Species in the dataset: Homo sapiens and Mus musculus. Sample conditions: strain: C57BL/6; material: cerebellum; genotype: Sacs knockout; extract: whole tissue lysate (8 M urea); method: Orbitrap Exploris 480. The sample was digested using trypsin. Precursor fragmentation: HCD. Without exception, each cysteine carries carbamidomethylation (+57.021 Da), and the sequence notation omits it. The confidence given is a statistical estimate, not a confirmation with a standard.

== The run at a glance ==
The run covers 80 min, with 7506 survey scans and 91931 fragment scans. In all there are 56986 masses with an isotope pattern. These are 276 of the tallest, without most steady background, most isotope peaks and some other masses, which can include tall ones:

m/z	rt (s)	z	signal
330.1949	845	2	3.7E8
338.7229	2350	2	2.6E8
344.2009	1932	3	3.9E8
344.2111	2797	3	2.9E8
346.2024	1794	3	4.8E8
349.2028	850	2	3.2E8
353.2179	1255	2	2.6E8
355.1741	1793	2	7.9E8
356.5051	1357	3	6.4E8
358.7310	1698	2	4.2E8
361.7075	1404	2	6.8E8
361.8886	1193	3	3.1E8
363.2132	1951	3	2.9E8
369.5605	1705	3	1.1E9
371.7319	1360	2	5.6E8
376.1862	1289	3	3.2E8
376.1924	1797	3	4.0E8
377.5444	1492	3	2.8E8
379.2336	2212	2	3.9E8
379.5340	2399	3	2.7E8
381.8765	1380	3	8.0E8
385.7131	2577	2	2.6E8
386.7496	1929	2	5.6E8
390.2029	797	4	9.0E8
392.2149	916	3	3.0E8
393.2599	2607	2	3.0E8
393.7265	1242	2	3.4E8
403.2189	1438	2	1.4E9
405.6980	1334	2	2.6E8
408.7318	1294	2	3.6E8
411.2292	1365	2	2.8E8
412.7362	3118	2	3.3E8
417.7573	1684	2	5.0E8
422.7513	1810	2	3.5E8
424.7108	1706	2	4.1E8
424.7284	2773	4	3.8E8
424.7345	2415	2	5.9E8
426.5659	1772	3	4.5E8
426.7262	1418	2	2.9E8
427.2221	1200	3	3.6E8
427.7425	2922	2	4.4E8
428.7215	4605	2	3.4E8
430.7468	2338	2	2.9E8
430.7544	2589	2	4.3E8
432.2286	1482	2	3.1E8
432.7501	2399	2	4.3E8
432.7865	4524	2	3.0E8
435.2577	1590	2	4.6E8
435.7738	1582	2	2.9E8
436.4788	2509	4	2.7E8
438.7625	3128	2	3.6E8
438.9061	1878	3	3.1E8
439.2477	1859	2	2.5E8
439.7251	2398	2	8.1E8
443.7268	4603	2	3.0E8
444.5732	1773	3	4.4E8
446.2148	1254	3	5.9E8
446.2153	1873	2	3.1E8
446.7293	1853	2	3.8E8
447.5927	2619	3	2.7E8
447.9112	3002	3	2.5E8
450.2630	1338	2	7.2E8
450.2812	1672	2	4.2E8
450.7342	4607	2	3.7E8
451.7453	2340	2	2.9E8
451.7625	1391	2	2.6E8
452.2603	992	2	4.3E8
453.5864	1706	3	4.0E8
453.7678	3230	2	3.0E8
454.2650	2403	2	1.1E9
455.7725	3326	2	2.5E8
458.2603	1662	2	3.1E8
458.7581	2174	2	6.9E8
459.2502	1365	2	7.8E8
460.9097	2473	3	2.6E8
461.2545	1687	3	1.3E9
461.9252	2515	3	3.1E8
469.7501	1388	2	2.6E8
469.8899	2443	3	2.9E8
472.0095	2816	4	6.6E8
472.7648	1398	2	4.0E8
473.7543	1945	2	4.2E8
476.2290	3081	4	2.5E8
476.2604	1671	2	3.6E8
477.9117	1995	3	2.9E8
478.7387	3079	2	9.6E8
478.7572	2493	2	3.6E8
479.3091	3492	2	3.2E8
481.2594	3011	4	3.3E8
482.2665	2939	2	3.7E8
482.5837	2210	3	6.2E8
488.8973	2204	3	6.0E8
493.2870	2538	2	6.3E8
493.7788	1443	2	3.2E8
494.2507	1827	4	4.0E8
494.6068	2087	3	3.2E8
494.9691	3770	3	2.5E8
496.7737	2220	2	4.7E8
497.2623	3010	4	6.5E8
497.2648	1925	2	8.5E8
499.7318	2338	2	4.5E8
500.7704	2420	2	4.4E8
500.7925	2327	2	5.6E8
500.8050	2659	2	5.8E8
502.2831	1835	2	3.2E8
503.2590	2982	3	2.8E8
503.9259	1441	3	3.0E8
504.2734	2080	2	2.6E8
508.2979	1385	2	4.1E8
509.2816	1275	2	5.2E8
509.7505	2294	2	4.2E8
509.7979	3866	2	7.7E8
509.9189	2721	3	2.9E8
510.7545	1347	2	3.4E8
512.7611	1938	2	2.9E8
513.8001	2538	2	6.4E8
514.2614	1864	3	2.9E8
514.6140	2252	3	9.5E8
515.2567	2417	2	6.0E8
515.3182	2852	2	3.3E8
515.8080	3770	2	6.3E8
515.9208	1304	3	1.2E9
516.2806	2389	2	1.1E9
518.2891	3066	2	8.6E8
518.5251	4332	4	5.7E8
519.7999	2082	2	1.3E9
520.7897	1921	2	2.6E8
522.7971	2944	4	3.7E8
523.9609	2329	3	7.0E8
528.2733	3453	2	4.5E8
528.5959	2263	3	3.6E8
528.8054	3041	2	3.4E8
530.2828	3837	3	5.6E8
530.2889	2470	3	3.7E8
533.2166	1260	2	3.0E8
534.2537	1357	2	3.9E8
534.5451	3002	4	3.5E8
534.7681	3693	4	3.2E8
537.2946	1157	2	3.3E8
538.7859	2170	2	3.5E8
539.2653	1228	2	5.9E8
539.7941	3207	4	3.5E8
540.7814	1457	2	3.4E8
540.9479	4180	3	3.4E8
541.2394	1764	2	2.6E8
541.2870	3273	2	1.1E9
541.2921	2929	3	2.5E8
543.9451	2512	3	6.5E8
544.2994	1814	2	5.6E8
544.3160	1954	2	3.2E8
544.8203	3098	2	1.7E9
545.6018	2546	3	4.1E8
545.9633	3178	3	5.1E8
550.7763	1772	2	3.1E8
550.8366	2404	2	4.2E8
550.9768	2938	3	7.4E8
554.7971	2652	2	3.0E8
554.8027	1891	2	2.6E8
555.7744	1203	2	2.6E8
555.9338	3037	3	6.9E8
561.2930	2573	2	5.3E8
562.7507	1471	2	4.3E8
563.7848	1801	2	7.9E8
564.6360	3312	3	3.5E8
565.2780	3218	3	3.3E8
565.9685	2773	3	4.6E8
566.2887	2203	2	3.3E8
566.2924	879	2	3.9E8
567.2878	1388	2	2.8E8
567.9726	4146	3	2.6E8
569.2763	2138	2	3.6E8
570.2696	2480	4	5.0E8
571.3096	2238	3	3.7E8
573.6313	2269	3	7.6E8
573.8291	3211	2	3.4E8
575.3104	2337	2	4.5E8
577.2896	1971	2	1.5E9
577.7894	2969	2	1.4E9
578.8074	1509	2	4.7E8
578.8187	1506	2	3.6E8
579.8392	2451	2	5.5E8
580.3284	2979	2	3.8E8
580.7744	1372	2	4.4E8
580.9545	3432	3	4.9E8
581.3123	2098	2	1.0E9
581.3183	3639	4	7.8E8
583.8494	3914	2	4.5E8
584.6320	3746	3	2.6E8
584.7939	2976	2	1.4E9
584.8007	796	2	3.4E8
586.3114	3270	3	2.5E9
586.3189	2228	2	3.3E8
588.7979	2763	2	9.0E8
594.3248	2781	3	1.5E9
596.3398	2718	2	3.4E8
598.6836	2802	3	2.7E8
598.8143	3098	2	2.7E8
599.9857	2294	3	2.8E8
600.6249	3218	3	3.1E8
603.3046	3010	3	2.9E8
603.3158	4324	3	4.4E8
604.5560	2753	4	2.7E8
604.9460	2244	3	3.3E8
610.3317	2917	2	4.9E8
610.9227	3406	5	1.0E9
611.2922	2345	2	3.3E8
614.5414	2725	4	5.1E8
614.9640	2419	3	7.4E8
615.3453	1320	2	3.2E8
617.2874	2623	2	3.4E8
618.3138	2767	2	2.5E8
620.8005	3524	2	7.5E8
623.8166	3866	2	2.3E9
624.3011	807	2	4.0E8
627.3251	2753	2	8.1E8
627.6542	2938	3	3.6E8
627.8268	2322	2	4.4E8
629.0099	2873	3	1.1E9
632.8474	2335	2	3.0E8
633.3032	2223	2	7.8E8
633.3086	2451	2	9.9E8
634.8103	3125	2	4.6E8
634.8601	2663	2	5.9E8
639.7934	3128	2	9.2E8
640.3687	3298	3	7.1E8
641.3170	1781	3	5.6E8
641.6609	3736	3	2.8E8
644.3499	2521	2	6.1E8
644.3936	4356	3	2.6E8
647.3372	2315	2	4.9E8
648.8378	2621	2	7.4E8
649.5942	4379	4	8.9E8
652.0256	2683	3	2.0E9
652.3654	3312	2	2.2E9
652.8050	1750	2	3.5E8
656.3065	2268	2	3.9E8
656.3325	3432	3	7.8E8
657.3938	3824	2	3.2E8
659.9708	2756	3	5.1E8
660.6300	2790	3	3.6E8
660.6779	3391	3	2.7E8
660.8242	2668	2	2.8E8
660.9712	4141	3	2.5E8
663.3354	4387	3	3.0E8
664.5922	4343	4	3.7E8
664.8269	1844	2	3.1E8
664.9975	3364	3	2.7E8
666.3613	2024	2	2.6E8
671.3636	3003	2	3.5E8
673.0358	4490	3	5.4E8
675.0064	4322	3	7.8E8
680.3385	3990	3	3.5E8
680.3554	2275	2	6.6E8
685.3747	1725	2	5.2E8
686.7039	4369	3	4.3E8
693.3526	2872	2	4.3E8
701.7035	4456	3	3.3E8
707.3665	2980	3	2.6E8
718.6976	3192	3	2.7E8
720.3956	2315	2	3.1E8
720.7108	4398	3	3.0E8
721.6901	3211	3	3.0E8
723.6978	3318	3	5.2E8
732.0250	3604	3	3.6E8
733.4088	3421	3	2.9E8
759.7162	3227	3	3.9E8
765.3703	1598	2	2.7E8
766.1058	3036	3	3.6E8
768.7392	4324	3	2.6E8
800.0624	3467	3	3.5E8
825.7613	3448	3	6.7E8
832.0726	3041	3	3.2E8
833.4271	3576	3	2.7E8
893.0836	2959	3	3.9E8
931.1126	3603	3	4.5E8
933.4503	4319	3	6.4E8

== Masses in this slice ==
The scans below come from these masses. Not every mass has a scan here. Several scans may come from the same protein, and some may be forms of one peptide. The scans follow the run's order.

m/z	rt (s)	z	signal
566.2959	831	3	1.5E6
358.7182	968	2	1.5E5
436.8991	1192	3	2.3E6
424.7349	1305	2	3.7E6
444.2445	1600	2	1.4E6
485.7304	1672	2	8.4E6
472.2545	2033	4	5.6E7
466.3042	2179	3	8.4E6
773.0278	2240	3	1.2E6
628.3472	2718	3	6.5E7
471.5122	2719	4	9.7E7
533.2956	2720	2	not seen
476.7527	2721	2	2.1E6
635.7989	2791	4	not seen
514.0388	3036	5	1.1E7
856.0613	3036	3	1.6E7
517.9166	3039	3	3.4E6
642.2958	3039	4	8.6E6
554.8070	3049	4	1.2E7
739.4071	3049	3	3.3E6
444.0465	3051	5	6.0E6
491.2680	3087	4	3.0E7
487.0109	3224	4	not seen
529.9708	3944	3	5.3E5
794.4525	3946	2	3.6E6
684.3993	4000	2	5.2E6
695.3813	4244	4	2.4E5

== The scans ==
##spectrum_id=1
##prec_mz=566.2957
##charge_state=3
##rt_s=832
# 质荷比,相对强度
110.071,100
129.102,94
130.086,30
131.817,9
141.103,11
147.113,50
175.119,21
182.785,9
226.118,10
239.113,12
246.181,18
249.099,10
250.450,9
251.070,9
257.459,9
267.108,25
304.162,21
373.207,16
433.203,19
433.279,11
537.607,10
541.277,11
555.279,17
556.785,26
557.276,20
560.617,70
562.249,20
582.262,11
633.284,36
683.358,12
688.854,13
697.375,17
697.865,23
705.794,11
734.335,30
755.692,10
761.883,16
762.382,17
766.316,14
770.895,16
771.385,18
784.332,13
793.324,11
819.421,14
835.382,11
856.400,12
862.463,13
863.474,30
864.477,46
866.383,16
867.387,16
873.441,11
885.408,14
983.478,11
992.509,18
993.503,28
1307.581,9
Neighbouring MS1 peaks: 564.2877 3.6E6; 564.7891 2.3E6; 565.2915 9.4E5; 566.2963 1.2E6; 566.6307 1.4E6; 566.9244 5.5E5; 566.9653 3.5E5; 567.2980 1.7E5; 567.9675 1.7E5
Candidate: RYSYLKPRAEEER [almost certain]
From: ATP synthase F(0) complex subunit e, mitochondrial (Atp5me, Q06185)
Interpreted peaks: 175.119 is y1, 304.162 is y2, 433.203 is y3, 560.617 is p-NH3^3, 562.249 is y4, 633.284 is y5, 683.358 is b5, 688.854 is b11-NH3^2, 697.375 is b11^2, 761.883 is b12^2, 762.382 is y12-NH3^2, 770.895 is y12^2, 771.385 is y6-H2O

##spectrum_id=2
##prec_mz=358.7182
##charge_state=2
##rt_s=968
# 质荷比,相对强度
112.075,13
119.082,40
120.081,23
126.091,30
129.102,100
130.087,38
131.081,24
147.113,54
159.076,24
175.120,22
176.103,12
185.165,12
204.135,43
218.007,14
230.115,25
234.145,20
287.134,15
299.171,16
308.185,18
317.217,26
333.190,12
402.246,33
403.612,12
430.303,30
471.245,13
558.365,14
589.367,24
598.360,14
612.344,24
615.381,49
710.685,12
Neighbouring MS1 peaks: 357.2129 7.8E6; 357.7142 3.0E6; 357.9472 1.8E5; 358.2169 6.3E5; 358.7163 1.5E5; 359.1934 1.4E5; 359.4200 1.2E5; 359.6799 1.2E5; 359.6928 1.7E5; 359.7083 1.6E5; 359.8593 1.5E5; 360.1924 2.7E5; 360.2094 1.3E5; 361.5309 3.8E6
Candidate: TGQLLGK [almost certain]
From: Cell surface glycoprotein MUC18 (Mcam, Q8R2Y2)
Interpreted peaks: 129.102 is y1-H2O, 130.087 is y1-NH3, 131.081 is a2, 147.113 is y1, 159.076 is b2, 204.135 is y2, 287.134 is b3, 299.171 is int. GQL, 317.217 is y3, 430.303 is y4, 558.365 is y5, 598.360 is y6-NH3, 615.381 is y6

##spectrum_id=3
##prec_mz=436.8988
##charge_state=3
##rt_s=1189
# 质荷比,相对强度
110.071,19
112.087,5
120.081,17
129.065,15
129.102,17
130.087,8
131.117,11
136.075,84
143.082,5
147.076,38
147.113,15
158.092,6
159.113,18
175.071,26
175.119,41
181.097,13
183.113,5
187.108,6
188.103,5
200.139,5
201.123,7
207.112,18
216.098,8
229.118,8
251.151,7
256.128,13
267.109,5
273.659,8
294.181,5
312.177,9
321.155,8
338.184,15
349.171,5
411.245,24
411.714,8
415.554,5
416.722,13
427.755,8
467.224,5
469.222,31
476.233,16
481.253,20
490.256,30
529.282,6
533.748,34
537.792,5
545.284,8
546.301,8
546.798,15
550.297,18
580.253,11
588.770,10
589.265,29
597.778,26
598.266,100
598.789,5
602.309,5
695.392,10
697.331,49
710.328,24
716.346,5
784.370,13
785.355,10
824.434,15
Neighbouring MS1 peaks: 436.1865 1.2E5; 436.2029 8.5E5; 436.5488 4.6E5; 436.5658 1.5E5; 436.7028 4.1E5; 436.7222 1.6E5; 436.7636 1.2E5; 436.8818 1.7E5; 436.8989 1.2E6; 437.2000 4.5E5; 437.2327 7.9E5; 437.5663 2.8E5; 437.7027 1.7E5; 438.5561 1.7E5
Candidate: AYLHENGIVHR [almost certain]
From: Calcium/calmodulin-dependent protein kinase type IV (Camk4, P08414)
Interpreted peaks: 110.071 is immonium H, 112.087 is immonium R-NH3, 136.075 is immonium Y, 158.092 is y1-NH3, 175.119 is y1, 207.112 is a2, 312.177 is y2, 411.245 is y3, 481.253 is y8^2, 490.256 is b9-H2O^2, 529.282 is y9-NH3^2, 537.792 is y9^2, 695.392 is y6, 710.328 is b6-H2O, 785.355 is b7, 824.434 is y7

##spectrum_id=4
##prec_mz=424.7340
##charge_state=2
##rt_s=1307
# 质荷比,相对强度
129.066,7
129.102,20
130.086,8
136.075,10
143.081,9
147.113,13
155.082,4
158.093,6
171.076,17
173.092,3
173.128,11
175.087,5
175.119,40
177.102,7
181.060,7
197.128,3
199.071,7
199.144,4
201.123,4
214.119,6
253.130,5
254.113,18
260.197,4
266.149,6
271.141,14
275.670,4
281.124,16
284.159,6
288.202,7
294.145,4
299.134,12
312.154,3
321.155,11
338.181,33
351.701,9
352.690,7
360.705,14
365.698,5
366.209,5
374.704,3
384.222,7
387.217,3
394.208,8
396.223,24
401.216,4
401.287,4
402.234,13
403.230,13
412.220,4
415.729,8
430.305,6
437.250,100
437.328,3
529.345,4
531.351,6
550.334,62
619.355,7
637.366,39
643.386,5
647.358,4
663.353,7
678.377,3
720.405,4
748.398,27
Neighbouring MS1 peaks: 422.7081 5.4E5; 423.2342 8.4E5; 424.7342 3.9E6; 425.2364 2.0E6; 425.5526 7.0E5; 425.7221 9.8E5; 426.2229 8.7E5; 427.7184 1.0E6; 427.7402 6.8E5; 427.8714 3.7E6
Candidate: GAT(-h2o)SIVYR [highly likely]
From: Calcium/calmodulin-dependent protein kinase type IV (Camk4, P08414)
Interpreted peaks: 129.066 is b2, 136.075 is immonium Y, 143.081 is int. T(-h2o)S-CO, 155.082 is int. AT(-h2o), 158.093 is y1-NH3, 171.076 is int. T(-h2o)S, 173.128 is int. SI-CO, 175.119 is y1, 201.123 is int. SI, 266.149 is int. T(-h2o)SI-H2O, 271.141 is a4, 275.670 is y4^2, 281.124 is b4-H2O, 284.159 is int. T(-h2o)SI, 299.134 is b4, 321.155 is y2-NH3, 338.181 is y2, 351.701 is y6-H2O^2, 360.705 is y6^2, 384.222 is a5, 387.217 is y7-H2O^2, 394.208 is b5-H2O, 396.223 is y7^2, 412.220 is b5, 415.729 is p-H2O^2, 437.250 is y3, 550.334 is y4, 619.355 is y5-H2O, 637.366 is y5, 720.405 is y6

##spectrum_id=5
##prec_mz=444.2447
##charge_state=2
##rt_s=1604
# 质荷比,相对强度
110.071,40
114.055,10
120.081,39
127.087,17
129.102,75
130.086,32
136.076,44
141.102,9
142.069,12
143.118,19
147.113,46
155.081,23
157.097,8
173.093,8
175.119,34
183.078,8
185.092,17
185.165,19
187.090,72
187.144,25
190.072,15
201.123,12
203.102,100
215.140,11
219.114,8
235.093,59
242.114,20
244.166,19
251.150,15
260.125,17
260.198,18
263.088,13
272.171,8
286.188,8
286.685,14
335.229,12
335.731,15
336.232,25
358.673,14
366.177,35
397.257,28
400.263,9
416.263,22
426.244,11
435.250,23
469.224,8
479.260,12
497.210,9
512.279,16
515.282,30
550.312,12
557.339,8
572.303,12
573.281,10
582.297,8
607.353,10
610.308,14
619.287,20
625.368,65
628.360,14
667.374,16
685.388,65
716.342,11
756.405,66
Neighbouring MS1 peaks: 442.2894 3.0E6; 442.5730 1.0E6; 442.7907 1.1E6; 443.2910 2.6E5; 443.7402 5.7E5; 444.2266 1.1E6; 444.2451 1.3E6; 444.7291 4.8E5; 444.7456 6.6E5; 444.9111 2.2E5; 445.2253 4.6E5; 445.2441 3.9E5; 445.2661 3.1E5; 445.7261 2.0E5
Candidate: KGTLDLGPS [almost certain]
From: Fucose mutarotase (Fuom, Q8R2K1)
Interpreted peaks: 185.092 is y2-H2O, 203.102 is y2, 242.114 is y3-H2O, 260.125 is y3, 515.282 is b5, 628.360 is b6, 667.374 is b7-H2O, 685.388 is b7

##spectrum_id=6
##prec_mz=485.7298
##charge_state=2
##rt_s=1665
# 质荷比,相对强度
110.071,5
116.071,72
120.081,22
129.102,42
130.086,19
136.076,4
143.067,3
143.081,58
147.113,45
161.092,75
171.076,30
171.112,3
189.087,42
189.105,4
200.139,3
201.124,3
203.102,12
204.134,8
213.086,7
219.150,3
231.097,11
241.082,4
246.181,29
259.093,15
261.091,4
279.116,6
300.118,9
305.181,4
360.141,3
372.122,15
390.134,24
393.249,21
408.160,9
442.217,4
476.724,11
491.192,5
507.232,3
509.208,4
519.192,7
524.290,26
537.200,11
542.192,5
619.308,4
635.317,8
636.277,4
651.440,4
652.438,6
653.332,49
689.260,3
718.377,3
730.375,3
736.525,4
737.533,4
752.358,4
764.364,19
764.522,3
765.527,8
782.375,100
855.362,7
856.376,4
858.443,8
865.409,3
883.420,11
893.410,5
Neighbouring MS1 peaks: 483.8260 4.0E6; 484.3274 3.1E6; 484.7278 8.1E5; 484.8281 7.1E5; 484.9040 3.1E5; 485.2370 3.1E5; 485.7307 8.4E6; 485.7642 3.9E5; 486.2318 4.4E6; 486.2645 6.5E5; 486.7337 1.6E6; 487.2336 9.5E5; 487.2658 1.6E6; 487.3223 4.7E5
Candidate: STEEMFVK [almost certain]
From: Leukocyte surface antigen CD47 (Cd47, A0A2R8W6P0)
Interpreted peaks: 120.081 is immonium F, 129.102 is y1-H2O, 130.086 is y1-NH3, 147.113 is y1, 161.092 is a2, 171.076 is b2-H2O, 189.087 is b2, 203.102 is int. TE-CO, 213.086 is int. TE-H2O, 231.097 is int. TE, 241.082 is int. EE-H2O, 246.181 is y2, 259.093 is int. EE, 261.091 is int. EM, 279.116 is int. MF, 300.118 is b3-H2O, 360.141 is int. TEE, 372.122 is int. EEM-H2O, 390.134 is int. EEM, 393.249 is y3, 408.160 is int. EMF, 442.217 is y7^2, 476.724 is p-H2O^2, 524.290 is y4, 537.200 is int. EEMF, 635.317 is y5-H2O, 653.332 is y5, 764.364 is y6-H2O, 782.375 is y6, 865.409 is y7-H2O, 883.420 is y7

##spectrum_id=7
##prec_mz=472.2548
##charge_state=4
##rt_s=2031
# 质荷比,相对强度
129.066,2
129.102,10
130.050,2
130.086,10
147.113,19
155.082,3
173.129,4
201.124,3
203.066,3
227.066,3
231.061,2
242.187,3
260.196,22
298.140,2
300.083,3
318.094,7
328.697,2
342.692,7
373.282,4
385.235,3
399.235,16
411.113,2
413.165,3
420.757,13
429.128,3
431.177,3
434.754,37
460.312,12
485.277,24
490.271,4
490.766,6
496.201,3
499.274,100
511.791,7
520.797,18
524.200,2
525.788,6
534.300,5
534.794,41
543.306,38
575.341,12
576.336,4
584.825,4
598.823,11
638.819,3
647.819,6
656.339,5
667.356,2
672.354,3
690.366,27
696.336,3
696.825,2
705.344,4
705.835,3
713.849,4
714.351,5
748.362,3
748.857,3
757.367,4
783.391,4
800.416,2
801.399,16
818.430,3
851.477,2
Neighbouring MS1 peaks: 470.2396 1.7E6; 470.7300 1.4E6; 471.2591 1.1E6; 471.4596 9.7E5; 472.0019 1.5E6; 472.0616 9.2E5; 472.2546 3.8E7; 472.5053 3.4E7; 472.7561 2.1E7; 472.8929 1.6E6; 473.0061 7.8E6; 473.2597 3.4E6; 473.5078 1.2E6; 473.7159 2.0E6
Candidate: RIERELAEAQDDSILK [almost certain]
From: ATP synthase F(0) complex subunit e, mitochondrial (Atp5me, Q06185)
Interpreted peaks: 129.102 is y1-H2O, 130.086 is y1-NH3, 147.113 is y1, 173.129 is int. SI-CO, 201.124 is int. SI, 203.066 is int. DS, 231.061 is int. DD, 242.187 is y2-H2O, 260.196 is y2, 300.083 is int. DDS-H2O, 318.094 is int. DDS, 342.692 is b5^2, 373.282 is y3, 399.235 is b3, 431.177 is int. DDSI, 434.754 is b7^2, 460.312 is y4, 490.271 is b8-H2O^2, 490.766 is b8-NH3^2, 499.274 is b8^2, 525.788 is b9-H2O^2, 534.794 is b9^2, 575.341 is y5, 598.823 is b10^2, 647.819 is b11-NH3^2, 656.339 is b11^2, 667.356 is b5-NH3, 672.354 is y6-H2O, 690.366 is y6, 713.849 is b12^2, 714.351 is b12^2 iso1, 748.362 is b13-H2O^2, 748.857 is b13-NH3^2, 757.367 is b13^2, 800.416 is y7-H2O, 801.399 is y7-NH3, 818.430 is y7, 851.477 is b7-NH3

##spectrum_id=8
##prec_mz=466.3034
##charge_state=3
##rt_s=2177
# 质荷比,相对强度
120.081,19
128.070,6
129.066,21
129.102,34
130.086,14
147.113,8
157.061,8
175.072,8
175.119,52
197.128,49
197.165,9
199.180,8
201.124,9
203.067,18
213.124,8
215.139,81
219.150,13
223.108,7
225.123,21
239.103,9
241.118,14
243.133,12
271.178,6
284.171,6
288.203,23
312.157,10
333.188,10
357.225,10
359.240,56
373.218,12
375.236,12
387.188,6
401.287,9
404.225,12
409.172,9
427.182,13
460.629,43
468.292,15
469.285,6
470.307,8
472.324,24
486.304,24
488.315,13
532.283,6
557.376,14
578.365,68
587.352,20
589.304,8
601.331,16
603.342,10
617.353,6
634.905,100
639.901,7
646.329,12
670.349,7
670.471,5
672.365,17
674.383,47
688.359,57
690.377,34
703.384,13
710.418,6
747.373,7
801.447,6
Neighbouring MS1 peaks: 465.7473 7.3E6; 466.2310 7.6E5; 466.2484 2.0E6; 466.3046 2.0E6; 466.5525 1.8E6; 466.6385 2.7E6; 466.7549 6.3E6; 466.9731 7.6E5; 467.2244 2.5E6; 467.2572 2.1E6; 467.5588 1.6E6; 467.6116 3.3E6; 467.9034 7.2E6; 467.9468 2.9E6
Candidate: KIVRTEIGVLLR [almost certain]
From: Calcium/calmodulin-dependent protein kinase type IV (Camk4, P08414)
Interpreted peaks: 175.119 is y1, 271.178 is y2-NH3, 288.203 is y2, 357.225 is int. VRT, 401.287 is y3, 460.629 is p-NH3^3, 470.307 is int. IVRT, 557.376 is y5, 578.365 is y10^2, 634.905 is y11^2, 710.418 is b6-NH3

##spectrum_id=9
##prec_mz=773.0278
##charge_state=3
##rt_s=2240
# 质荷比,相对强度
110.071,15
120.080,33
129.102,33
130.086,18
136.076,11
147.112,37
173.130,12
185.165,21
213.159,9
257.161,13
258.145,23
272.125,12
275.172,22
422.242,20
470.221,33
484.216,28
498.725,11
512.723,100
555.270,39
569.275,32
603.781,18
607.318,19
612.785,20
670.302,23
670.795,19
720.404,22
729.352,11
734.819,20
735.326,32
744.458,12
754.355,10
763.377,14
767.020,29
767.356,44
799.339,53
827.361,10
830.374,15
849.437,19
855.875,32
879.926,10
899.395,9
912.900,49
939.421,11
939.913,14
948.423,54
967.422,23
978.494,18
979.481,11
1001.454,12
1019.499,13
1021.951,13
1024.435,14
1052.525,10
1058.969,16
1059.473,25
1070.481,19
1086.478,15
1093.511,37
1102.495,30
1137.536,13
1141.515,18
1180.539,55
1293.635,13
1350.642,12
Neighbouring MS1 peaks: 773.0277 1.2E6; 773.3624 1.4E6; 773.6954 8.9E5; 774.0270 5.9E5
Candidate: LSDQDRDHGLSDEELNAFQK [almost certain]
From: Mitochondrial Rho GTPase 2 (Rhot2, Q8JZN7)
Interpreted peaks: 110.071 is immonium H, 120.080 is immonium F, 129.102 is y1-H2O, 130.086 is y1-NH3, 147.112 is y1, 173.130 is a2, 257.161 is y2-H2O, 258.145 is y2-NH3, 275.172 is y2, 422.242 is y3, 484.216 is b8^2, 512.723 is b9^2, 569.275 is b10^2, 603.781 is b11-H2O^2, 607.318 is y5, 612.785 is b11^2, 670.302 is b12^2, 720.404 is y6, 734.819 is b13^2, 735.326 is b13^2 iso1, 767.020 is p-H2O^3, 767.356 is p-NH3^3, 799.339 is b14^2, 830.374 is b7, 849.437 is y7, 855.875 is b15^2, 879.926 is y15^2, 912.900 is b16^2, 939.421 is b17-H2O^2, 939.913 is b17-NH3^2, 948.423 is b17^2, 967.422 is b8, 978.494 is y8, 1001.454 is y17^2, 1021.951 is b18^2, 1024.435 is b9, 1058.969 is y18^2, 1059.473 is y18^2 iso1, 1093.511 is y9, 1102.495 is y19^2, 1137.536 is b10, 1180.539 is y10, 1293.635 is y11, 1350.642 is y12

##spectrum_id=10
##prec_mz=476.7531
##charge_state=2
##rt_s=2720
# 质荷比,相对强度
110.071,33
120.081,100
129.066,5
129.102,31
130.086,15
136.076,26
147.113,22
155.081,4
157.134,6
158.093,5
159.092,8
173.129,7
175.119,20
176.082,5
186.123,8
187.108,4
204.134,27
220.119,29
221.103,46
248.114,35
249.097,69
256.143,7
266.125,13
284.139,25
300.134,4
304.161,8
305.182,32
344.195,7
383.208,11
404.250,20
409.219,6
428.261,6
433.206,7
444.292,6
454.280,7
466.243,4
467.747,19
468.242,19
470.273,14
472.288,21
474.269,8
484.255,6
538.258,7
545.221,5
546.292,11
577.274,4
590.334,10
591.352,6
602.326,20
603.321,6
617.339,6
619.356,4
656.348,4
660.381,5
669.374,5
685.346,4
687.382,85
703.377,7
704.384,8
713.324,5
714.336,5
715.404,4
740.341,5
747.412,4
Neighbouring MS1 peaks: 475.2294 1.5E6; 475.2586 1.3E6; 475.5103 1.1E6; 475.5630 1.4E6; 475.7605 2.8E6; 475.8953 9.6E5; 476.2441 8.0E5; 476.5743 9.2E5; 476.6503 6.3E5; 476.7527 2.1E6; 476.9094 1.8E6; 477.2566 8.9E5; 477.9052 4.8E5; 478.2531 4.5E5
Candidate: QHPWVTGK [almost certain]
From: Calcium/calmodulin-dependent protein kinase type IV (Camk4, P08414)
Interpreted peaks: 110.071 is immonium H, 129.102 is y1-H2O, 130.086 is y1-NH3, 147.113 is y1, 159.092 is immonium W, 186.123 is y2-H2O, 187.108 is y2-NH3, 204.134 is y2, 248.114 is b2-H2O, 249.097 is b2-NH3, 256.143 is int. PW-CO, 266.125 is b2, 284.139 is int. PW, 305.182 is y3, 344.195 is y6^2, 383.208 is int. PWV, 404.250 is y4, 467.747 is p-H2O^2, 468.242 is p-NH3^2, 484.255 is int. PWVT, 590.334 is y5, 669.374 is y6-H2O, 687.382 is y6

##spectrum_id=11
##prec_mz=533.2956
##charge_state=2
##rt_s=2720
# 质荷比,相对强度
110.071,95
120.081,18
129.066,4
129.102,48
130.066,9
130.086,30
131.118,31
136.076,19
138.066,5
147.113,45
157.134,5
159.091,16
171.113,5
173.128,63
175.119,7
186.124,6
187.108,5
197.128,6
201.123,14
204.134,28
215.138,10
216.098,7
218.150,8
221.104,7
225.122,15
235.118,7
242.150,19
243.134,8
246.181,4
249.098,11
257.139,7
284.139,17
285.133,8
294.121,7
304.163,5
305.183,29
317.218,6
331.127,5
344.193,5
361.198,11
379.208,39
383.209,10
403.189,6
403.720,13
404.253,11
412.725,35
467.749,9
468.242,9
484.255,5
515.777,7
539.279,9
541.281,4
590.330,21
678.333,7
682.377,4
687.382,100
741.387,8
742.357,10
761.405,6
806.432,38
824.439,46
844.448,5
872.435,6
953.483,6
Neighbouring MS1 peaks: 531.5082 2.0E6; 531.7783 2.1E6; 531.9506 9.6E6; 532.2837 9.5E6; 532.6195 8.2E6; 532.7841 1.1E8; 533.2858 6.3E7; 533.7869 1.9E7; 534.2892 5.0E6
Compared with scan 10, this peptide measures about 113.09 Da heavier. The peaks in common include that scan's y1, y2, y3, y4, y5, y6 and y6^2. Shifted by that mass: that scan's b2 to 379.208 (b3 here).
Candidate: LQHPWVTGK [almost certain]
From: Calcium/calmodulin-dependent protein kinase type IV (Camk4, P08414)
Interpreted peaks: 110.071 is immonium H, 129.102 is y1-H2O, 130.086 is y1-NH3, 147.113 is y1, 159.091 is immonium W, 173.128 is int. VT-CO, 186.124 is y2-H2O, 187.108 is y2-NH3, 201.123 is int. VT, 204.134 is y2, 225.122 is b2-NH3, 235.118 is int. HP, 242.150 is b2, 284.139 is int. PW, 305.183 is y3, 344.193 is y6^2, 361.198 is b3-H2O, 379.208 is b3, 383.209 is int. PWV, 403.720 is y7-H2O^2, 404.253 is y4, 412.725 is y7^2, 467.749 is y8-H2O^2, 468.242 is y8-NH3^2, 484.255 is int. PWVT, 590.330 is y5, 687.382 is y6, 761.405 is b6, 806.432 is y7-H2O, 824.439 is y7, 844.448 is b7-H2O

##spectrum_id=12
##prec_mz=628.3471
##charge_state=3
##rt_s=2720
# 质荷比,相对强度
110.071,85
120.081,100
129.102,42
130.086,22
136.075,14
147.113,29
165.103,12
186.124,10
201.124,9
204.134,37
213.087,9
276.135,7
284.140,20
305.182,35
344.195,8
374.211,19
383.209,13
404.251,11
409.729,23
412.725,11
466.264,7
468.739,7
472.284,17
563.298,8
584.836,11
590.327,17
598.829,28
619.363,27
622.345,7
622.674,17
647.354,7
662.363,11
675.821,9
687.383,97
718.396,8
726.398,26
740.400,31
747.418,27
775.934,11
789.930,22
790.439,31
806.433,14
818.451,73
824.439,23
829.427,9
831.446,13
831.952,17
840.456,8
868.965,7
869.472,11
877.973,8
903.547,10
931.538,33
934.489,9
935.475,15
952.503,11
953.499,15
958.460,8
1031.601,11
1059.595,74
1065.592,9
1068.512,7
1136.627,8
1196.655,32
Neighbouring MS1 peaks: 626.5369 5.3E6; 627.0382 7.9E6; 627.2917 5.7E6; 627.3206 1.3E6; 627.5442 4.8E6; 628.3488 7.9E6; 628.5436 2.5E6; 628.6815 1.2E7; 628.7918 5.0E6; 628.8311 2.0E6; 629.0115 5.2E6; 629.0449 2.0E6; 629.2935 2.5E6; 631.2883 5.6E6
Against scan 11, the neutral mass is about 817.44 Da heavier. Recurring here: that scan's y2, y3, y4, y5, y6, y6^2, y7 and y7^2. Shifted by that mass: that scan's b2 to 1059.595 (b9 here), b3 to 1196.655 (b10 here).
Candidate: RLTTFQALQHPWVTGK [almost certain]
From: Calcium/calmodulin-dependent protein kinase type IV (Camk4, P08414)
Interpreted peaks: 110.071 is immonium H, 120.081 is immonium F, 129.102 is y1-H2O, 130.086 is y1-NH3, 147.113 is y1, 186.124 is b3^2, 201.124 is int. VT, 204.134 is y2, 276.135 is int. FQ, 284.140 is int. PW, 305.182 is y3, 344.195 is y6^2, 374.211 is b6^2, 383.209 is int. PWV, 404.251 is y4, 409.729 is b7^2, 412.725 is y7^2, 472.284 is b4, 590.327 is y5, 598.829 is b10^2, 619.363 is b5, 622.345 is p-H2O^3, 622.674 is p-NH3^3, 647.354 is b11^2, 687.383 is y6, 740.400 is b12^2, 747.418 is b6, 789.930 is b13^2, 806.433 is y7-H2O, 818.451 is b7, 824.439 is y7, 831.446 is b14-H2O^2, 831.952 is b14-H2O^2 iso1, 840.456 is b14^2, 868.965 is b15^2, 869.472 is b15^2 iso1, 903.547 is a8, 931.538 is b8, 934.489 is y8-H2O, 935.475 is y8-NH3, 952.503 is y8, 1031.601 is a9, 1059.595 is b9, 1065.592 is y9, 1136.627 is y10, 1196.655 is b10

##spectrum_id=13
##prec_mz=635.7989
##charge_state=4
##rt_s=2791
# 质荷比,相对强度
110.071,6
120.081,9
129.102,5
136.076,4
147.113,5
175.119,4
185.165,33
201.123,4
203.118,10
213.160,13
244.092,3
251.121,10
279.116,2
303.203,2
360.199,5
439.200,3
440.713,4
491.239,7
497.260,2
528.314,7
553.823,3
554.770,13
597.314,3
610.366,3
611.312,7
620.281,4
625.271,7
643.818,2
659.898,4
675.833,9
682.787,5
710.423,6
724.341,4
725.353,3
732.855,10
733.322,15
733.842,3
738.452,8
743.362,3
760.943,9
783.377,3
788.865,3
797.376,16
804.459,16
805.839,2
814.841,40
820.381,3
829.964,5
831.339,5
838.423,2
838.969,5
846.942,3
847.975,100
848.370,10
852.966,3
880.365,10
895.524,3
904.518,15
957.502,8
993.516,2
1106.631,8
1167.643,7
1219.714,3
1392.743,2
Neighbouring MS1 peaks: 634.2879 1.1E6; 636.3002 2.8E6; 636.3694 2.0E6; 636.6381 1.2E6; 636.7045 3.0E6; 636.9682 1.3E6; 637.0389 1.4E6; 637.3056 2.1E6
Candidate: NRINNMHLDIENEVNNEMANR [almost certain]
From: CYFIP-related Rac1 interactor A (Cyria, Q8BHZ0)
Interpreted peaks: 110.071 is immonium H, 175.119 is y1, 360.199 is y3, 440.713 is b7^2, 491.239 is y4, 497.260 is b8^2, 554.770 is b9^2, 611.312 is b10^2, 620.281 is y5, 675.833 is b11^2, 724.341 is b12-NH3^2, 725.353 is b6-H2O, 732.855 is b12^2, 743.362 is b6, 788.865 is b13-NH3^2, 797.376 is b13^2, 831.339 is y7-NH3, 848.370 is y7
Likely interfering peptide: VLSSTTVLPRDPLPQGVK, charge 3, m/z 636.37; its peaks: 147.113 is y1, 213.160 is b2, 303.203 is y3, 528.314 is y5, 738.452 is y7, 1106.631 is y10, 1219.714 is y11

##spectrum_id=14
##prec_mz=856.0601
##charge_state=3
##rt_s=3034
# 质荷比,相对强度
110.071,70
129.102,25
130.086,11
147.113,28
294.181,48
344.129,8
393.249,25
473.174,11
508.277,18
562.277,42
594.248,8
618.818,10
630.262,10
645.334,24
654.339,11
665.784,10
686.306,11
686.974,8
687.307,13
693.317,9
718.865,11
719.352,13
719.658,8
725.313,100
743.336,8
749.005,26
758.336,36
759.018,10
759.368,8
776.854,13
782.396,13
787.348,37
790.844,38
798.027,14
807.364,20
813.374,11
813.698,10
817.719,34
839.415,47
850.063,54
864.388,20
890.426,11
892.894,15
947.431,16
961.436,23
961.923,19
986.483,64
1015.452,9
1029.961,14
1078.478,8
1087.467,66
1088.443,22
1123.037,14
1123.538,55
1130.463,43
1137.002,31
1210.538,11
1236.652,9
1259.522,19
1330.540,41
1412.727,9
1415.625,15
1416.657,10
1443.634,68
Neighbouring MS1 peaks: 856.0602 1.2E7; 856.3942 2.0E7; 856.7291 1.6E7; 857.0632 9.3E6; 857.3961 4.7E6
Candidate: DRWNNTPMDEALHFGHHDVFK [almost certain]
From: Glutaminase kidney isoform, mitochondrial (Gls, D3Z7P3)
Interpreted peaks: 110.071 is immonium H, 129.102 is y1-H2O, 130.086 is y1-NH3, 147.113 is y1, 294.181 is y2, 344.129 is int. PMD, 393.249 is y3, 473.174 is int. PMDE, 508.277 is y4, 562.277 is y9^2, 618.818 is y10^2, 630.262 is b10^2, 645.334 is y5, 654.339 is y11^2, 665.784 is b11^2, 686.306 is b5, 718.865 is y12^2, 782.396 is y6, 787.348 is b6, 790.844 is b13^2, 817.719 is y20^3, 839.415 is y7, 850.063 is p-H2O^3, 864.388 is b14^2, 890.426 is y15^2, 892.894 is b15^2, 961.436 is b16^2, 986.483 is y8, 1015.452 is b8, 1029.961 is b17^2, 1078.478 is b18-H2O^2, 1087.467 is b18^2, 1123.538 is y9, 1130.463 is b9, 1137.002 is b19^2, 1210.538 is b20^2, 1259.522 is b10, 1330.540 is b11, 1443.634 is b12

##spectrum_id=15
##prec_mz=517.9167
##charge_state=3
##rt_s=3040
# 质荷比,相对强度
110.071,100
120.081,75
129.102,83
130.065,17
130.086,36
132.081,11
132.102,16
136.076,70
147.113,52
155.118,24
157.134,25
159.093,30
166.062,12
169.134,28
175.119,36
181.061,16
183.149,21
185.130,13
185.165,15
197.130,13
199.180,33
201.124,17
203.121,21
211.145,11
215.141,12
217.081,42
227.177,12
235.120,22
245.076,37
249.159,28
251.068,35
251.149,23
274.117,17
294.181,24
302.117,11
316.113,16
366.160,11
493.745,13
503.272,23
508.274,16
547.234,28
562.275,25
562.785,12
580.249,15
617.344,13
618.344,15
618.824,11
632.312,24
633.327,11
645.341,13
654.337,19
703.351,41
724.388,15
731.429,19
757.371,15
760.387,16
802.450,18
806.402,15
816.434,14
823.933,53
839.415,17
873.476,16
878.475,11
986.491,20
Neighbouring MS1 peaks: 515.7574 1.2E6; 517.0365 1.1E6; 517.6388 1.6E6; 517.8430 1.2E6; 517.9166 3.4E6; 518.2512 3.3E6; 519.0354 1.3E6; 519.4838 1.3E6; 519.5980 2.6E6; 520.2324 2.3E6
Compared with scan 14, the neutral mass is about 1014.43 Da lighter. Recurring here: scan 14's y1, y2, y4, y5, y7, y8, y9^2 and y11^2. Shifted by that mass, divided by the ion's charge: scan 14's b11 to 316.113 (b3 here), b18^2 to 580.249 (b10^2 here).
Candidate: DEALHFGHHDVFK [almost certain]
From: Glutaminase kidney isoform, mitochondrial (Gls, D3Z7P3)
Interpreted peaks: 110.071 is immonium H, 120.081 is immonium F, 129.102 is y1-H2O, 130.086 is y1-NH3, 147.113 is y1, 197.130 is y3^2, 217.081 is a2, 245.076 is b2, 294.181 is y2, 316.113 is b3, 493.745 is y8^2, 508.274 is y4, 562.275 is y9^2, 580.249 is b10^2, 645.341 is y5, 654.337 is y11^2, 839.415 is y7, 986.491 is y8

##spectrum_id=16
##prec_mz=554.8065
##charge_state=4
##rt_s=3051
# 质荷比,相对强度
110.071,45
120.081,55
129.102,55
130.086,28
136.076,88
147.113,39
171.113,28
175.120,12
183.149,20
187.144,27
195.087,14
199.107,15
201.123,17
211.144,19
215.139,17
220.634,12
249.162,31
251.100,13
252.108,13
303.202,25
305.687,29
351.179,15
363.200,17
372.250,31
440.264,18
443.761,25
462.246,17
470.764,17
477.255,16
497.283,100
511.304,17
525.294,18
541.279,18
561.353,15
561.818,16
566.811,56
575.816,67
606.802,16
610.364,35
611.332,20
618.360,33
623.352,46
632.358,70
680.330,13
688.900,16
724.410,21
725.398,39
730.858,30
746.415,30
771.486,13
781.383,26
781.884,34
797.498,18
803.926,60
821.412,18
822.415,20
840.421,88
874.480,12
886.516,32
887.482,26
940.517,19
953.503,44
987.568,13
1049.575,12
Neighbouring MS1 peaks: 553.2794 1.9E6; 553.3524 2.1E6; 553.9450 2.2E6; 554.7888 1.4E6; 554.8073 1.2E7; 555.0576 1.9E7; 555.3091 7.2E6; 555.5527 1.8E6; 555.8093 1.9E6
Candidate: YIRKPIDYTILDDIGHGVK [almost certain]
From: Abl interactor 2 (Abi2, P62484)
Interpreted peaks: 110.071 is immonium H, 129.102 is y1-H2O, 130.086 is y1-NH3, 136.076 is immonium Y, 147.113 is y1, 171.113 is int. IG, 183.149 is int. PI-CO, 187.144 is int. TI-CO, 195.087 is int. GH, 211.144 is int. PI, 215.139 is int. TI, 220.634 is y4^2, 249.162 is a2, 252.108 is int. GHG, 303.202 is y3, 305.687 is y6^2, 351.179 is int. GHGV, 363.200 is y7^2, 440.264 is y4, 443.761 is b7^2, 477.255 is y9^2, 497.283 is y5, 525.294 is b8^2, 561.353 is b4, 566.811 is b9-H2O^2, 575.816 is b9^2, 610.364 is y6, 623.352 is b10-H2O^2, 632.358 is b10^2, 688.900 is b11^2, 725.398 is y7, 746.415 is b12^2, 771.486 is b6, 803.926 is b13^2, 822.415 is y8-H2O, 840.421 is y8, 886.516 is b7, 953.503 is y9, 1049.575 is b8

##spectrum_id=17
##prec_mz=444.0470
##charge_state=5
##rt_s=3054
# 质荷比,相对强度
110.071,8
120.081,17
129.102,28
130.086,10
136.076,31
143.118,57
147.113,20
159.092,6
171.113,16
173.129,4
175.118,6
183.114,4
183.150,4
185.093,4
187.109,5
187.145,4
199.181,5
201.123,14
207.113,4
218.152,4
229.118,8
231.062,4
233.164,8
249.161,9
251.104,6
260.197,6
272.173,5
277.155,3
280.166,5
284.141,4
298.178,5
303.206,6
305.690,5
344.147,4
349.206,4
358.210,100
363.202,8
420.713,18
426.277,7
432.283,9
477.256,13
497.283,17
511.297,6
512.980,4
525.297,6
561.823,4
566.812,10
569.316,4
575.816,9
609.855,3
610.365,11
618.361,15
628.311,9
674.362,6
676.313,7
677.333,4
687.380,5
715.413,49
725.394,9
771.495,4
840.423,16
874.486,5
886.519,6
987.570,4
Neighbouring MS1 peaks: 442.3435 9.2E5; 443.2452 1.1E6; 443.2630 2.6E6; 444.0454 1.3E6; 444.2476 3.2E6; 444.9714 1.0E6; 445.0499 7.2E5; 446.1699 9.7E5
Same neutral mass as scan 16, in a different charge state and at about the same time. Recurring here: that scan's y3, y5, y6, y6^2, y7, y7^2, y8 and y9^2.
Candidate: YIRKPIDYTILDDIGHGVK [almost certain]
From: Abl interactor 2 (Abi2, P62484)
Interpreted peaks: 110.071 is immonium H, 129.102 is y1-H2O, 130.086 is y1-NH3, 136.076 is immonium Y, 147.113 is y1, 249.161 is a2, 272.173 is b4-H2O^2, 277.155 is b2, 303.206 is y3, 305.690 is y6^2, 344.147 is int. LDD, 363.202 is y7^2, 420.713 is y8^2, 477.256 is y9^2, 497.283 is y5, 525.297 is b8^2, 566.812 is b9-H2O^2, 575.816 is b9^2, 610.365 is y6, 725.394 is y7, 771.495 is b6, 840.423 is y8, 886.519 is b7

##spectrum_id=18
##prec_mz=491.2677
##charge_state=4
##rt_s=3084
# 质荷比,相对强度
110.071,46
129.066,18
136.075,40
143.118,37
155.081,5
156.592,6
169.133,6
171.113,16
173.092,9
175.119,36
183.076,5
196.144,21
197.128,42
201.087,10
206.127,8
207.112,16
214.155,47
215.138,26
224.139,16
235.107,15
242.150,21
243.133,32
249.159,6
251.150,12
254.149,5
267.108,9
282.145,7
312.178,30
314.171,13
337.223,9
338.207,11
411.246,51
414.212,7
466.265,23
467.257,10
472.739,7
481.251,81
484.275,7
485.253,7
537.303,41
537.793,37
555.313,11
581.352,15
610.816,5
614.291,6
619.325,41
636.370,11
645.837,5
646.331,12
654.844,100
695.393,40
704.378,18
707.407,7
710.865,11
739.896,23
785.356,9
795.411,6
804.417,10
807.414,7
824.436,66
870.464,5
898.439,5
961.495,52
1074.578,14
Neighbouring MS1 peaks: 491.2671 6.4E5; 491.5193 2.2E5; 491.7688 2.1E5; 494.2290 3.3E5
Compared with scan 3, the neutral mass is about 653.37 Da heavier. Shared peaks include that scan's y1, y2, y3, y6, y7, y8^2 and y9^2.
Candidate: QILEAVAYLHENGIVHR [almost certain]
From: Calcium/calmodulin-dependent protein kinase type IV (Camk4, P08414)
Interpreted peaks: 110.071 is immonium H, 136.075 is immonium Y, 143.118 is int. AV-CO, 156.592 is y2^2, 171.113 is int. AV, 173.092 is int. EA-CO, 175.119 is y1, 183.076 is int. EA-H2O, 201.087 is int. EA, 206.127 is y3^2, 207.112 is int. AY-CO, 214.155 is a2, 215.138 is int. LE-CO, 224.139 is b2-H2O, 235.107 is int. AY, 242.150 is b2, 243.133 is int. LE, 251.150 is int. LH, 267.108 is int. HE, 312.178 is y2, 314.171 is int. LEA, 337.223 is b3-H2O, 338.207 is b3-NH3, 411.246 is y3, 414.212 is int. YLH, 466.265 is b4-H2O, 472.739 is y8-NH3^2, 481.251 is y8^2, 484.275 is b4, 485.253 is int. AYLH, 537.303 is b5-H2O, 537.793 is y9^2, 555.313 is b5, 581.352 is y5, 610.816 is y10-NH3^2, 619.325 is y10^2, 636.370 is b6-H2O, 645.837 is y11-H2O^2, 646.331 is y11-NH3^2, 654.844 is y11^2, 695.393 is y6, 704.378 is y12^2, 707.407 is b7-H2O, 710.865 is b13-H2O^2, 739.896 is y13^2, 795.411 is y14-H2O^2, 804.417 is y14^2, 807.414 is y7-NH3, 824.436 is y7, 870.464 is b8-H2O, 961.495 is y8, 1074.578 is y9

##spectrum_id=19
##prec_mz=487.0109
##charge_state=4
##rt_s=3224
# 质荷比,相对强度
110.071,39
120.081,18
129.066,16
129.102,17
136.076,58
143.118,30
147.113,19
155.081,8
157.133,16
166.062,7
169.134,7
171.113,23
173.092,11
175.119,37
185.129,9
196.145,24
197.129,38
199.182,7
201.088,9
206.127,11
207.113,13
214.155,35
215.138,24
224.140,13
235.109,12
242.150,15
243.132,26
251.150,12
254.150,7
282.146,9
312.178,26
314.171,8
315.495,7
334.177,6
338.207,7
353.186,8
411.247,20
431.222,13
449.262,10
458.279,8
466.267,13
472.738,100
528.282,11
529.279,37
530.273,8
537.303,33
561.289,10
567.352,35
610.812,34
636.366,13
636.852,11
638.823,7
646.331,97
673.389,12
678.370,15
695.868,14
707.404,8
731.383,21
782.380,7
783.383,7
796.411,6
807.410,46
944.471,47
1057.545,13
Compared with scan 18, this peptide measures about 17.03 Da lighter. Shared peaks include that scan's b2, y1, y2, y3 and y3^2. Moved by the same mass, divided by the ion's charge: that scan's y6 to 678.370, y7 to 807.410, y8 to 944.471, y8^2 to 472.738, y9 to 1057.545.
Candidate: QILEAVAYLHEN(-nh3)GIVHR [more likely than not]
From: Calcium/calmodulin-dependent protein kinase type IV (Camk4, P08414), if the peptide is right
Interpreted peaks: 110.071 is immonium H, 136.076 is immonium Y, 143.118 is int. AV-CO, 171.113 is int. AV, 173.092 is int. EA-CO, 175.119 is y1, 201.088 is int. EA, 206.127 is y3^2, 207.113 is int. AY-CO, 214.155 is a2, 215.138 is int. LE-CO, 224.140 is b2-H2O, 235.109 is int. AY, 242.150 is b2, 243.132 is int. LE, 251.150 is int. LH, 312.178 is y2, 314.171 is int. LEA, 315.495 is y8^3, 334.177 is int. VAY, 338.207 is b3-NH3, 353.186 is y9^3, 411.247 is y3, 431.222 is y11^3, 466.267 is b4-H2O, 472.738 is y8^2, 529.279 is y9^2, 537.303 is b5-H2O, 610.812 is y10^2, 636.366 is b6-H2O, 646.331 is y11^2, 678.370 is y6, 695.868 is y12^2, 707.404 is b7-H2O, 731.383 is y13^2, 807.410 is y7, 944.471 is y8, 1057.545 is y9

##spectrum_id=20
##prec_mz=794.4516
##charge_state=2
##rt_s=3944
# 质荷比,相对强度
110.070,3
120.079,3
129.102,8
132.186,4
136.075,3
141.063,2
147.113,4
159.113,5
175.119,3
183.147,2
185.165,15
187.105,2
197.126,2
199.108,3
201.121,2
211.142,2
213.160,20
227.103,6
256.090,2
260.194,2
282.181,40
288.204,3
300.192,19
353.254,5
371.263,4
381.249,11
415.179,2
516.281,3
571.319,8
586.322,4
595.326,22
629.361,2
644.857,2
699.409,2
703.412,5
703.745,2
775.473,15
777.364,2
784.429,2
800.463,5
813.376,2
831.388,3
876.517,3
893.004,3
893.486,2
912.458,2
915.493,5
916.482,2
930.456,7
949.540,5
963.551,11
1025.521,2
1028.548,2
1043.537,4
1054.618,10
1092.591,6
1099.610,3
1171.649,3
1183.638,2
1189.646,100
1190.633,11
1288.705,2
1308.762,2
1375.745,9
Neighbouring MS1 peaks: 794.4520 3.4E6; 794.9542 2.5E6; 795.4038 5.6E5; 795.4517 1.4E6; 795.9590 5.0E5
Candidate: VLSVPESTPFTAVLK [almost certain]
From: Ubiquitin-fold modifier 1 (Ufm1, P61961)
Interpreted peaks: 120.079 is immonium F, 129.102 is y1-H2O, 147.113 is y1, 185.165 is a2, 199.108 is int. TP, 213.160 is b2, 227.103 is int. PE, 260.194 is y2, 282.181 is b3-H2O, 300.192 is b3, 381.249 is b4-H2O, 415.179 is int. PEST, 516.281 is int. PFTAV, 586.322 is y11-H2O^2, 595.326 is y11^2, 629.361 is int. PFTAVL, 644.857 is y12^2, 775.473 is y7, 876.517 is y8, 963.551 is y9, 1092.591 is y10, 1189.646 is y11, 1288.705 is y12, 1375.745 is y13

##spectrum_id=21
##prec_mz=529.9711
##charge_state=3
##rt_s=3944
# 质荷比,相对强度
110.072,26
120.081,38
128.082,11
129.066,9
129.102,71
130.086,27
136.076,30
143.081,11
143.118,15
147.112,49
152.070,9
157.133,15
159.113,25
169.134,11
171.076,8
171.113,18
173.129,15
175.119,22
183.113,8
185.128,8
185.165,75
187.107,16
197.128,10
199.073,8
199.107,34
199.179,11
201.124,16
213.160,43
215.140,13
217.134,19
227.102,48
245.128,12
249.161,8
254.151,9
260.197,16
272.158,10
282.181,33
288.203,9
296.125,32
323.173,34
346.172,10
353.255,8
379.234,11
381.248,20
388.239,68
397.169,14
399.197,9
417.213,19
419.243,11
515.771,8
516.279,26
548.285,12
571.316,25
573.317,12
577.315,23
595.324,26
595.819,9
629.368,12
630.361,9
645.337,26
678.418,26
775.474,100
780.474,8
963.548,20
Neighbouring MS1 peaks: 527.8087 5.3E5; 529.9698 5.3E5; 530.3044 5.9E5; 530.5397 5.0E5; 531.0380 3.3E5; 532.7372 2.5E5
Same neutral mass as scan 20, at another charge and at about the same time. Recurring here: that scan's b2, y1, y2, y7, y9 and y11^2.
Candidate: VLSVPESTPFTAVLK [almost certain]
From: Ubiquitin-fold modifier 1 (Ufm1, P61961)
Interpreted peaks: 120.081 is immonium F, 129.102 is y1-H2O, 130.086 is y1-NH3, 147.112 is y1, 185.165 is a2, 213.160 is b2, 254.151 is int. TAV-H2O, 260.197 is y2, 272.158 is int. TAV, 282.181 is b3-H2O, 379.234 is y7-H2O^2, 381.248 is b4-H2O, 388.239 is y7^2, 417.213 is int. PFTA, 516.279 is int. PFTAV, 595.324 is y11^2, 629.368 is int. PFTAVL, 678.418 is y6, 775.474 is y7, 963.548 is y9

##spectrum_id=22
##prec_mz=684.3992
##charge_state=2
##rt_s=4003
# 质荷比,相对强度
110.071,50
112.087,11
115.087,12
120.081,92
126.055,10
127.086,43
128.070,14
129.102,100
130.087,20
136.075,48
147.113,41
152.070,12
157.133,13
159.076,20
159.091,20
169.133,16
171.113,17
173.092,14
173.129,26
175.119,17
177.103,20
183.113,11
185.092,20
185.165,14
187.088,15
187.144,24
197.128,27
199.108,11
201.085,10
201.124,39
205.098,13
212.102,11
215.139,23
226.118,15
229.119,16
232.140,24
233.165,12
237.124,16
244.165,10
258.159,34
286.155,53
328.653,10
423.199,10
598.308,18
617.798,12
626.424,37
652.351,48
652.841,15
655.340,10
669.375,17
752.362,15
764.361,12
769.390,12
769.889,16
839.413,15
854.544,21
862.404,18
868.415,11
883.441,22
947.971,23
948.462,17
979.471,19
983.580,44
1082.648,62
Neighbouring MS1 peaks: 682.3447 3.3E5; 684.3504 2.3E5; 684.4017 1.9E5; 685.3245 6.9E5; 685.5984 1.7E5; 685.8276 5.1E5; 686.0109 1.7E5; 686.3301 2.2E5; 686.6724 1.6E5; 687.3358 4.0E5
Candidate: VWVEVEPVGLLK [highly likely]
From: Cell surface glycoprotein MUC18 (Mcam, Q8R2Y2)
Interpreted peaks: 129.102 is y1-H2O, 130.087 is y1-NH3, 147.113 is y1, 159.091 is immonium W, 258.159 is a2, 286.155 is b2, 626.424 is y6, 854.544 is y8, 983.580 is y9, 1082.648 is y10

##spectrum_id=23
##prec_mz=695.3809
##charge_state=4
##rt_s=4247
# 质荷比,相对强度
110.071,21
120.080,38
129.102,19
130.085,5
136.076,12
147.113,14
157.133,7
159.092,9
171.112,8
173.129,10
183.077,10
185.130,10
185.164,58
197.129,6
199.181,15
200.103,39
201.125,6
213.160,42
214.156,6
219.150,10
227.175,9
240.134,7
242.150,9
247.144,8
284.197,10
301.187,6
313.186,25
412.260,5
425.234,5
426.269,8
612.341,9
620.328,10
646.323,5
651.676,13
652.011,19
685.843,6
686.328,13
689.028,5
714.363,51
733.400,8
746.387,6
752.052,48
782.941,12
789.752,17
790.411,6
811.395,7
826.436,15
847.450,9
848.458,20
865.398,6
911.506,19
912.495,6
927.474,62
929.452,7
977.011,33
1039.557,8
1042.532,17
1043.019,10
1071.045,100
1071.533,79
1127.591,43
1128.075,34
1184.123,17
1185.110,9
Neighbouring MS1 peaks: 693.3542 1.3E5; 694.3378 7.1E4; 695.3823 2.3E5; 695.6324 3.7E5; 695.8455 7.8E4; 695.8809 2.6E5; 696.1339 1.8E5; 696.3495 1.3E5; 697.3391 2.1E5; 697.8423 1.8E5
Candidate: VLAQLLGMVCEVRPQVHPNYRVTV [almost certain]
From: V-type proton ATPase subunit G 2 (Atp6v1g2, Q9WTT4)
Interpreted peaks: 110.071 is immonium H, 136.076 is immonium Y, 157.133 is int. LA-CO, 171.112 is int. LG, 185.130 is int. LA, 185.164 is a2, 199.181 is int. LL-CO, 200.103 is int. AQ, 201.125 is y2-H2O, 213.160 is b2, 214.156 is int. QL-CO, 227.175 is int. LL, 242.150 is int. QL, 284.197 is b3, 313.186 is int. LAQ, 412.260 is b4, 426.269 is int. LAQL, 651.676 is y16^3, 652.011 is y16^3 iso1, 714.363 is y18^3, 733.400 is y12^2, 752.052 is y19^3, 782.941 is y13^2, 789.752 is y20^3, 847.450 is y14^2, 848.458 is y7, 927.474 is y15^2, 977.011 is y16^2, 1042.532 is y17^2, 1071.045 is y18^2, 1127.591 is y19^2, 1184.123 is y20^2

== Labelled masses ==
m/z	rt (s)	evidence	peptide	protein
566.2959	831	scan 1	RYSYLKPRAEEER	Atp5me
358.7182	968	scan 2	TGQLLGK	Mcam
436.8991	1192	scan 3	AYLHENGIVHR	Camk4
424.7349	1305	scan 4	GAT(-h2o)SIVYR	Camk4
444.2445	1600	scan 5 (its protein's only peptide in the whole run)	KGTLDLGPS	Fuom (rests on one peptide)
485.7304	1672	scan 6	STEEMFVK	Cd47
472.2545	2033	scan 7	RIERELAEAQDDSILK	Atp5me
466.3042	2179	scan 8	KIVRTEIGVLLR	Camk4
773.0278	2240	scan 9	LSDQDRDHGLSDEELNAFQK	Rhot2
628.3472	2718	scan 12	RLTTFQALQHPWVTGK	Camk4
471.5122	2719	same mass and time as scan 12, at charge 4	RLTTFQALQHPWVTGK	Camk4
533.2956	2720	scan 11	LQHPWVTGK	Camk4
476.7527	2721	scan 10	QHPWVTGK	Camk4
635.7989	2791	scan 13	NRINNMHLDIENEVNNEMANR	Cyria
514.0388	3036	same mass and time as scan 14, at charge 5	DRWNNTPMDEALHFGHHDVFK	Gls
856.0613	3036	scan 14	DRWNNTPMDEALHFGHHDVFK	Gls
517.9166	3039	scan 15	DEALHFGHHDVFK	Gls
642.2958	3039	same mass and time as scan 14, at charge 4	DRWNNTPMDEALHFGHHDVFK	Gls
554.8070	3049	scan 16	YIRKPIDYTILDDIGHGVK	Abi2
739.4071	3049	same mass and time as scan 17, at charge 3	YIRKPIDYTILDDIGHGVK	Abi2
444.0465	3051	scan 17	YIRKPIDYTILDDIGHGVK	Abi2
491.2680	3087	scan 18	QILEAVAYLHENGIVHR	Camk4
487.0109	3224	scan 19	QILEAVAYLHEN(-nh3)GIVHR (uncertain)	Camk4, if the peptide is right
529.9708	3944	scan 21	VLSVPESTPFTAVLK	Ufm1
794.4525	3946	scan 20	VLSVPESTPFTAVLK	Ufm1
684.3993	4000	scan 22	VWVEVEPVGLLK	Mcam
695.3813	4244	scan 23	VLAQLLGMVCEVRPQVHPNYRVTV	Atp6v1g2

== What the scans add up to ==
- Scans 1 and 7: 2 peptides of ATP synthase F(0) complex subunit e, mitochondrial (Atp5me, Q06185). These scans cover residues 29-41 and 56-71 of its 71 residues.
- Scans 2 and 22: 2 peptides of Cell surface glycoprotein MUC18 (Mcam, Q8R2Y2). These scans cover residues 254-265 and 384-390 of its 648 residues.
- Scans 3, 4, 8, 10, 11, 12 and 18: 7 peptides of Calcium/calmodulin-dependent protein kinase type IV (Camk4, P08414). These scans cover residues 51-58, 80-91, 143-159 and 284-299 of its 469 residues. Scan 19 may belong here too.
- Scans 14 and 15: 2 peptides of Glutaminase kidney isoform, mitochondrial (Gls, D3Z7P3). These scans cover residues 622-642 of its 674 residues.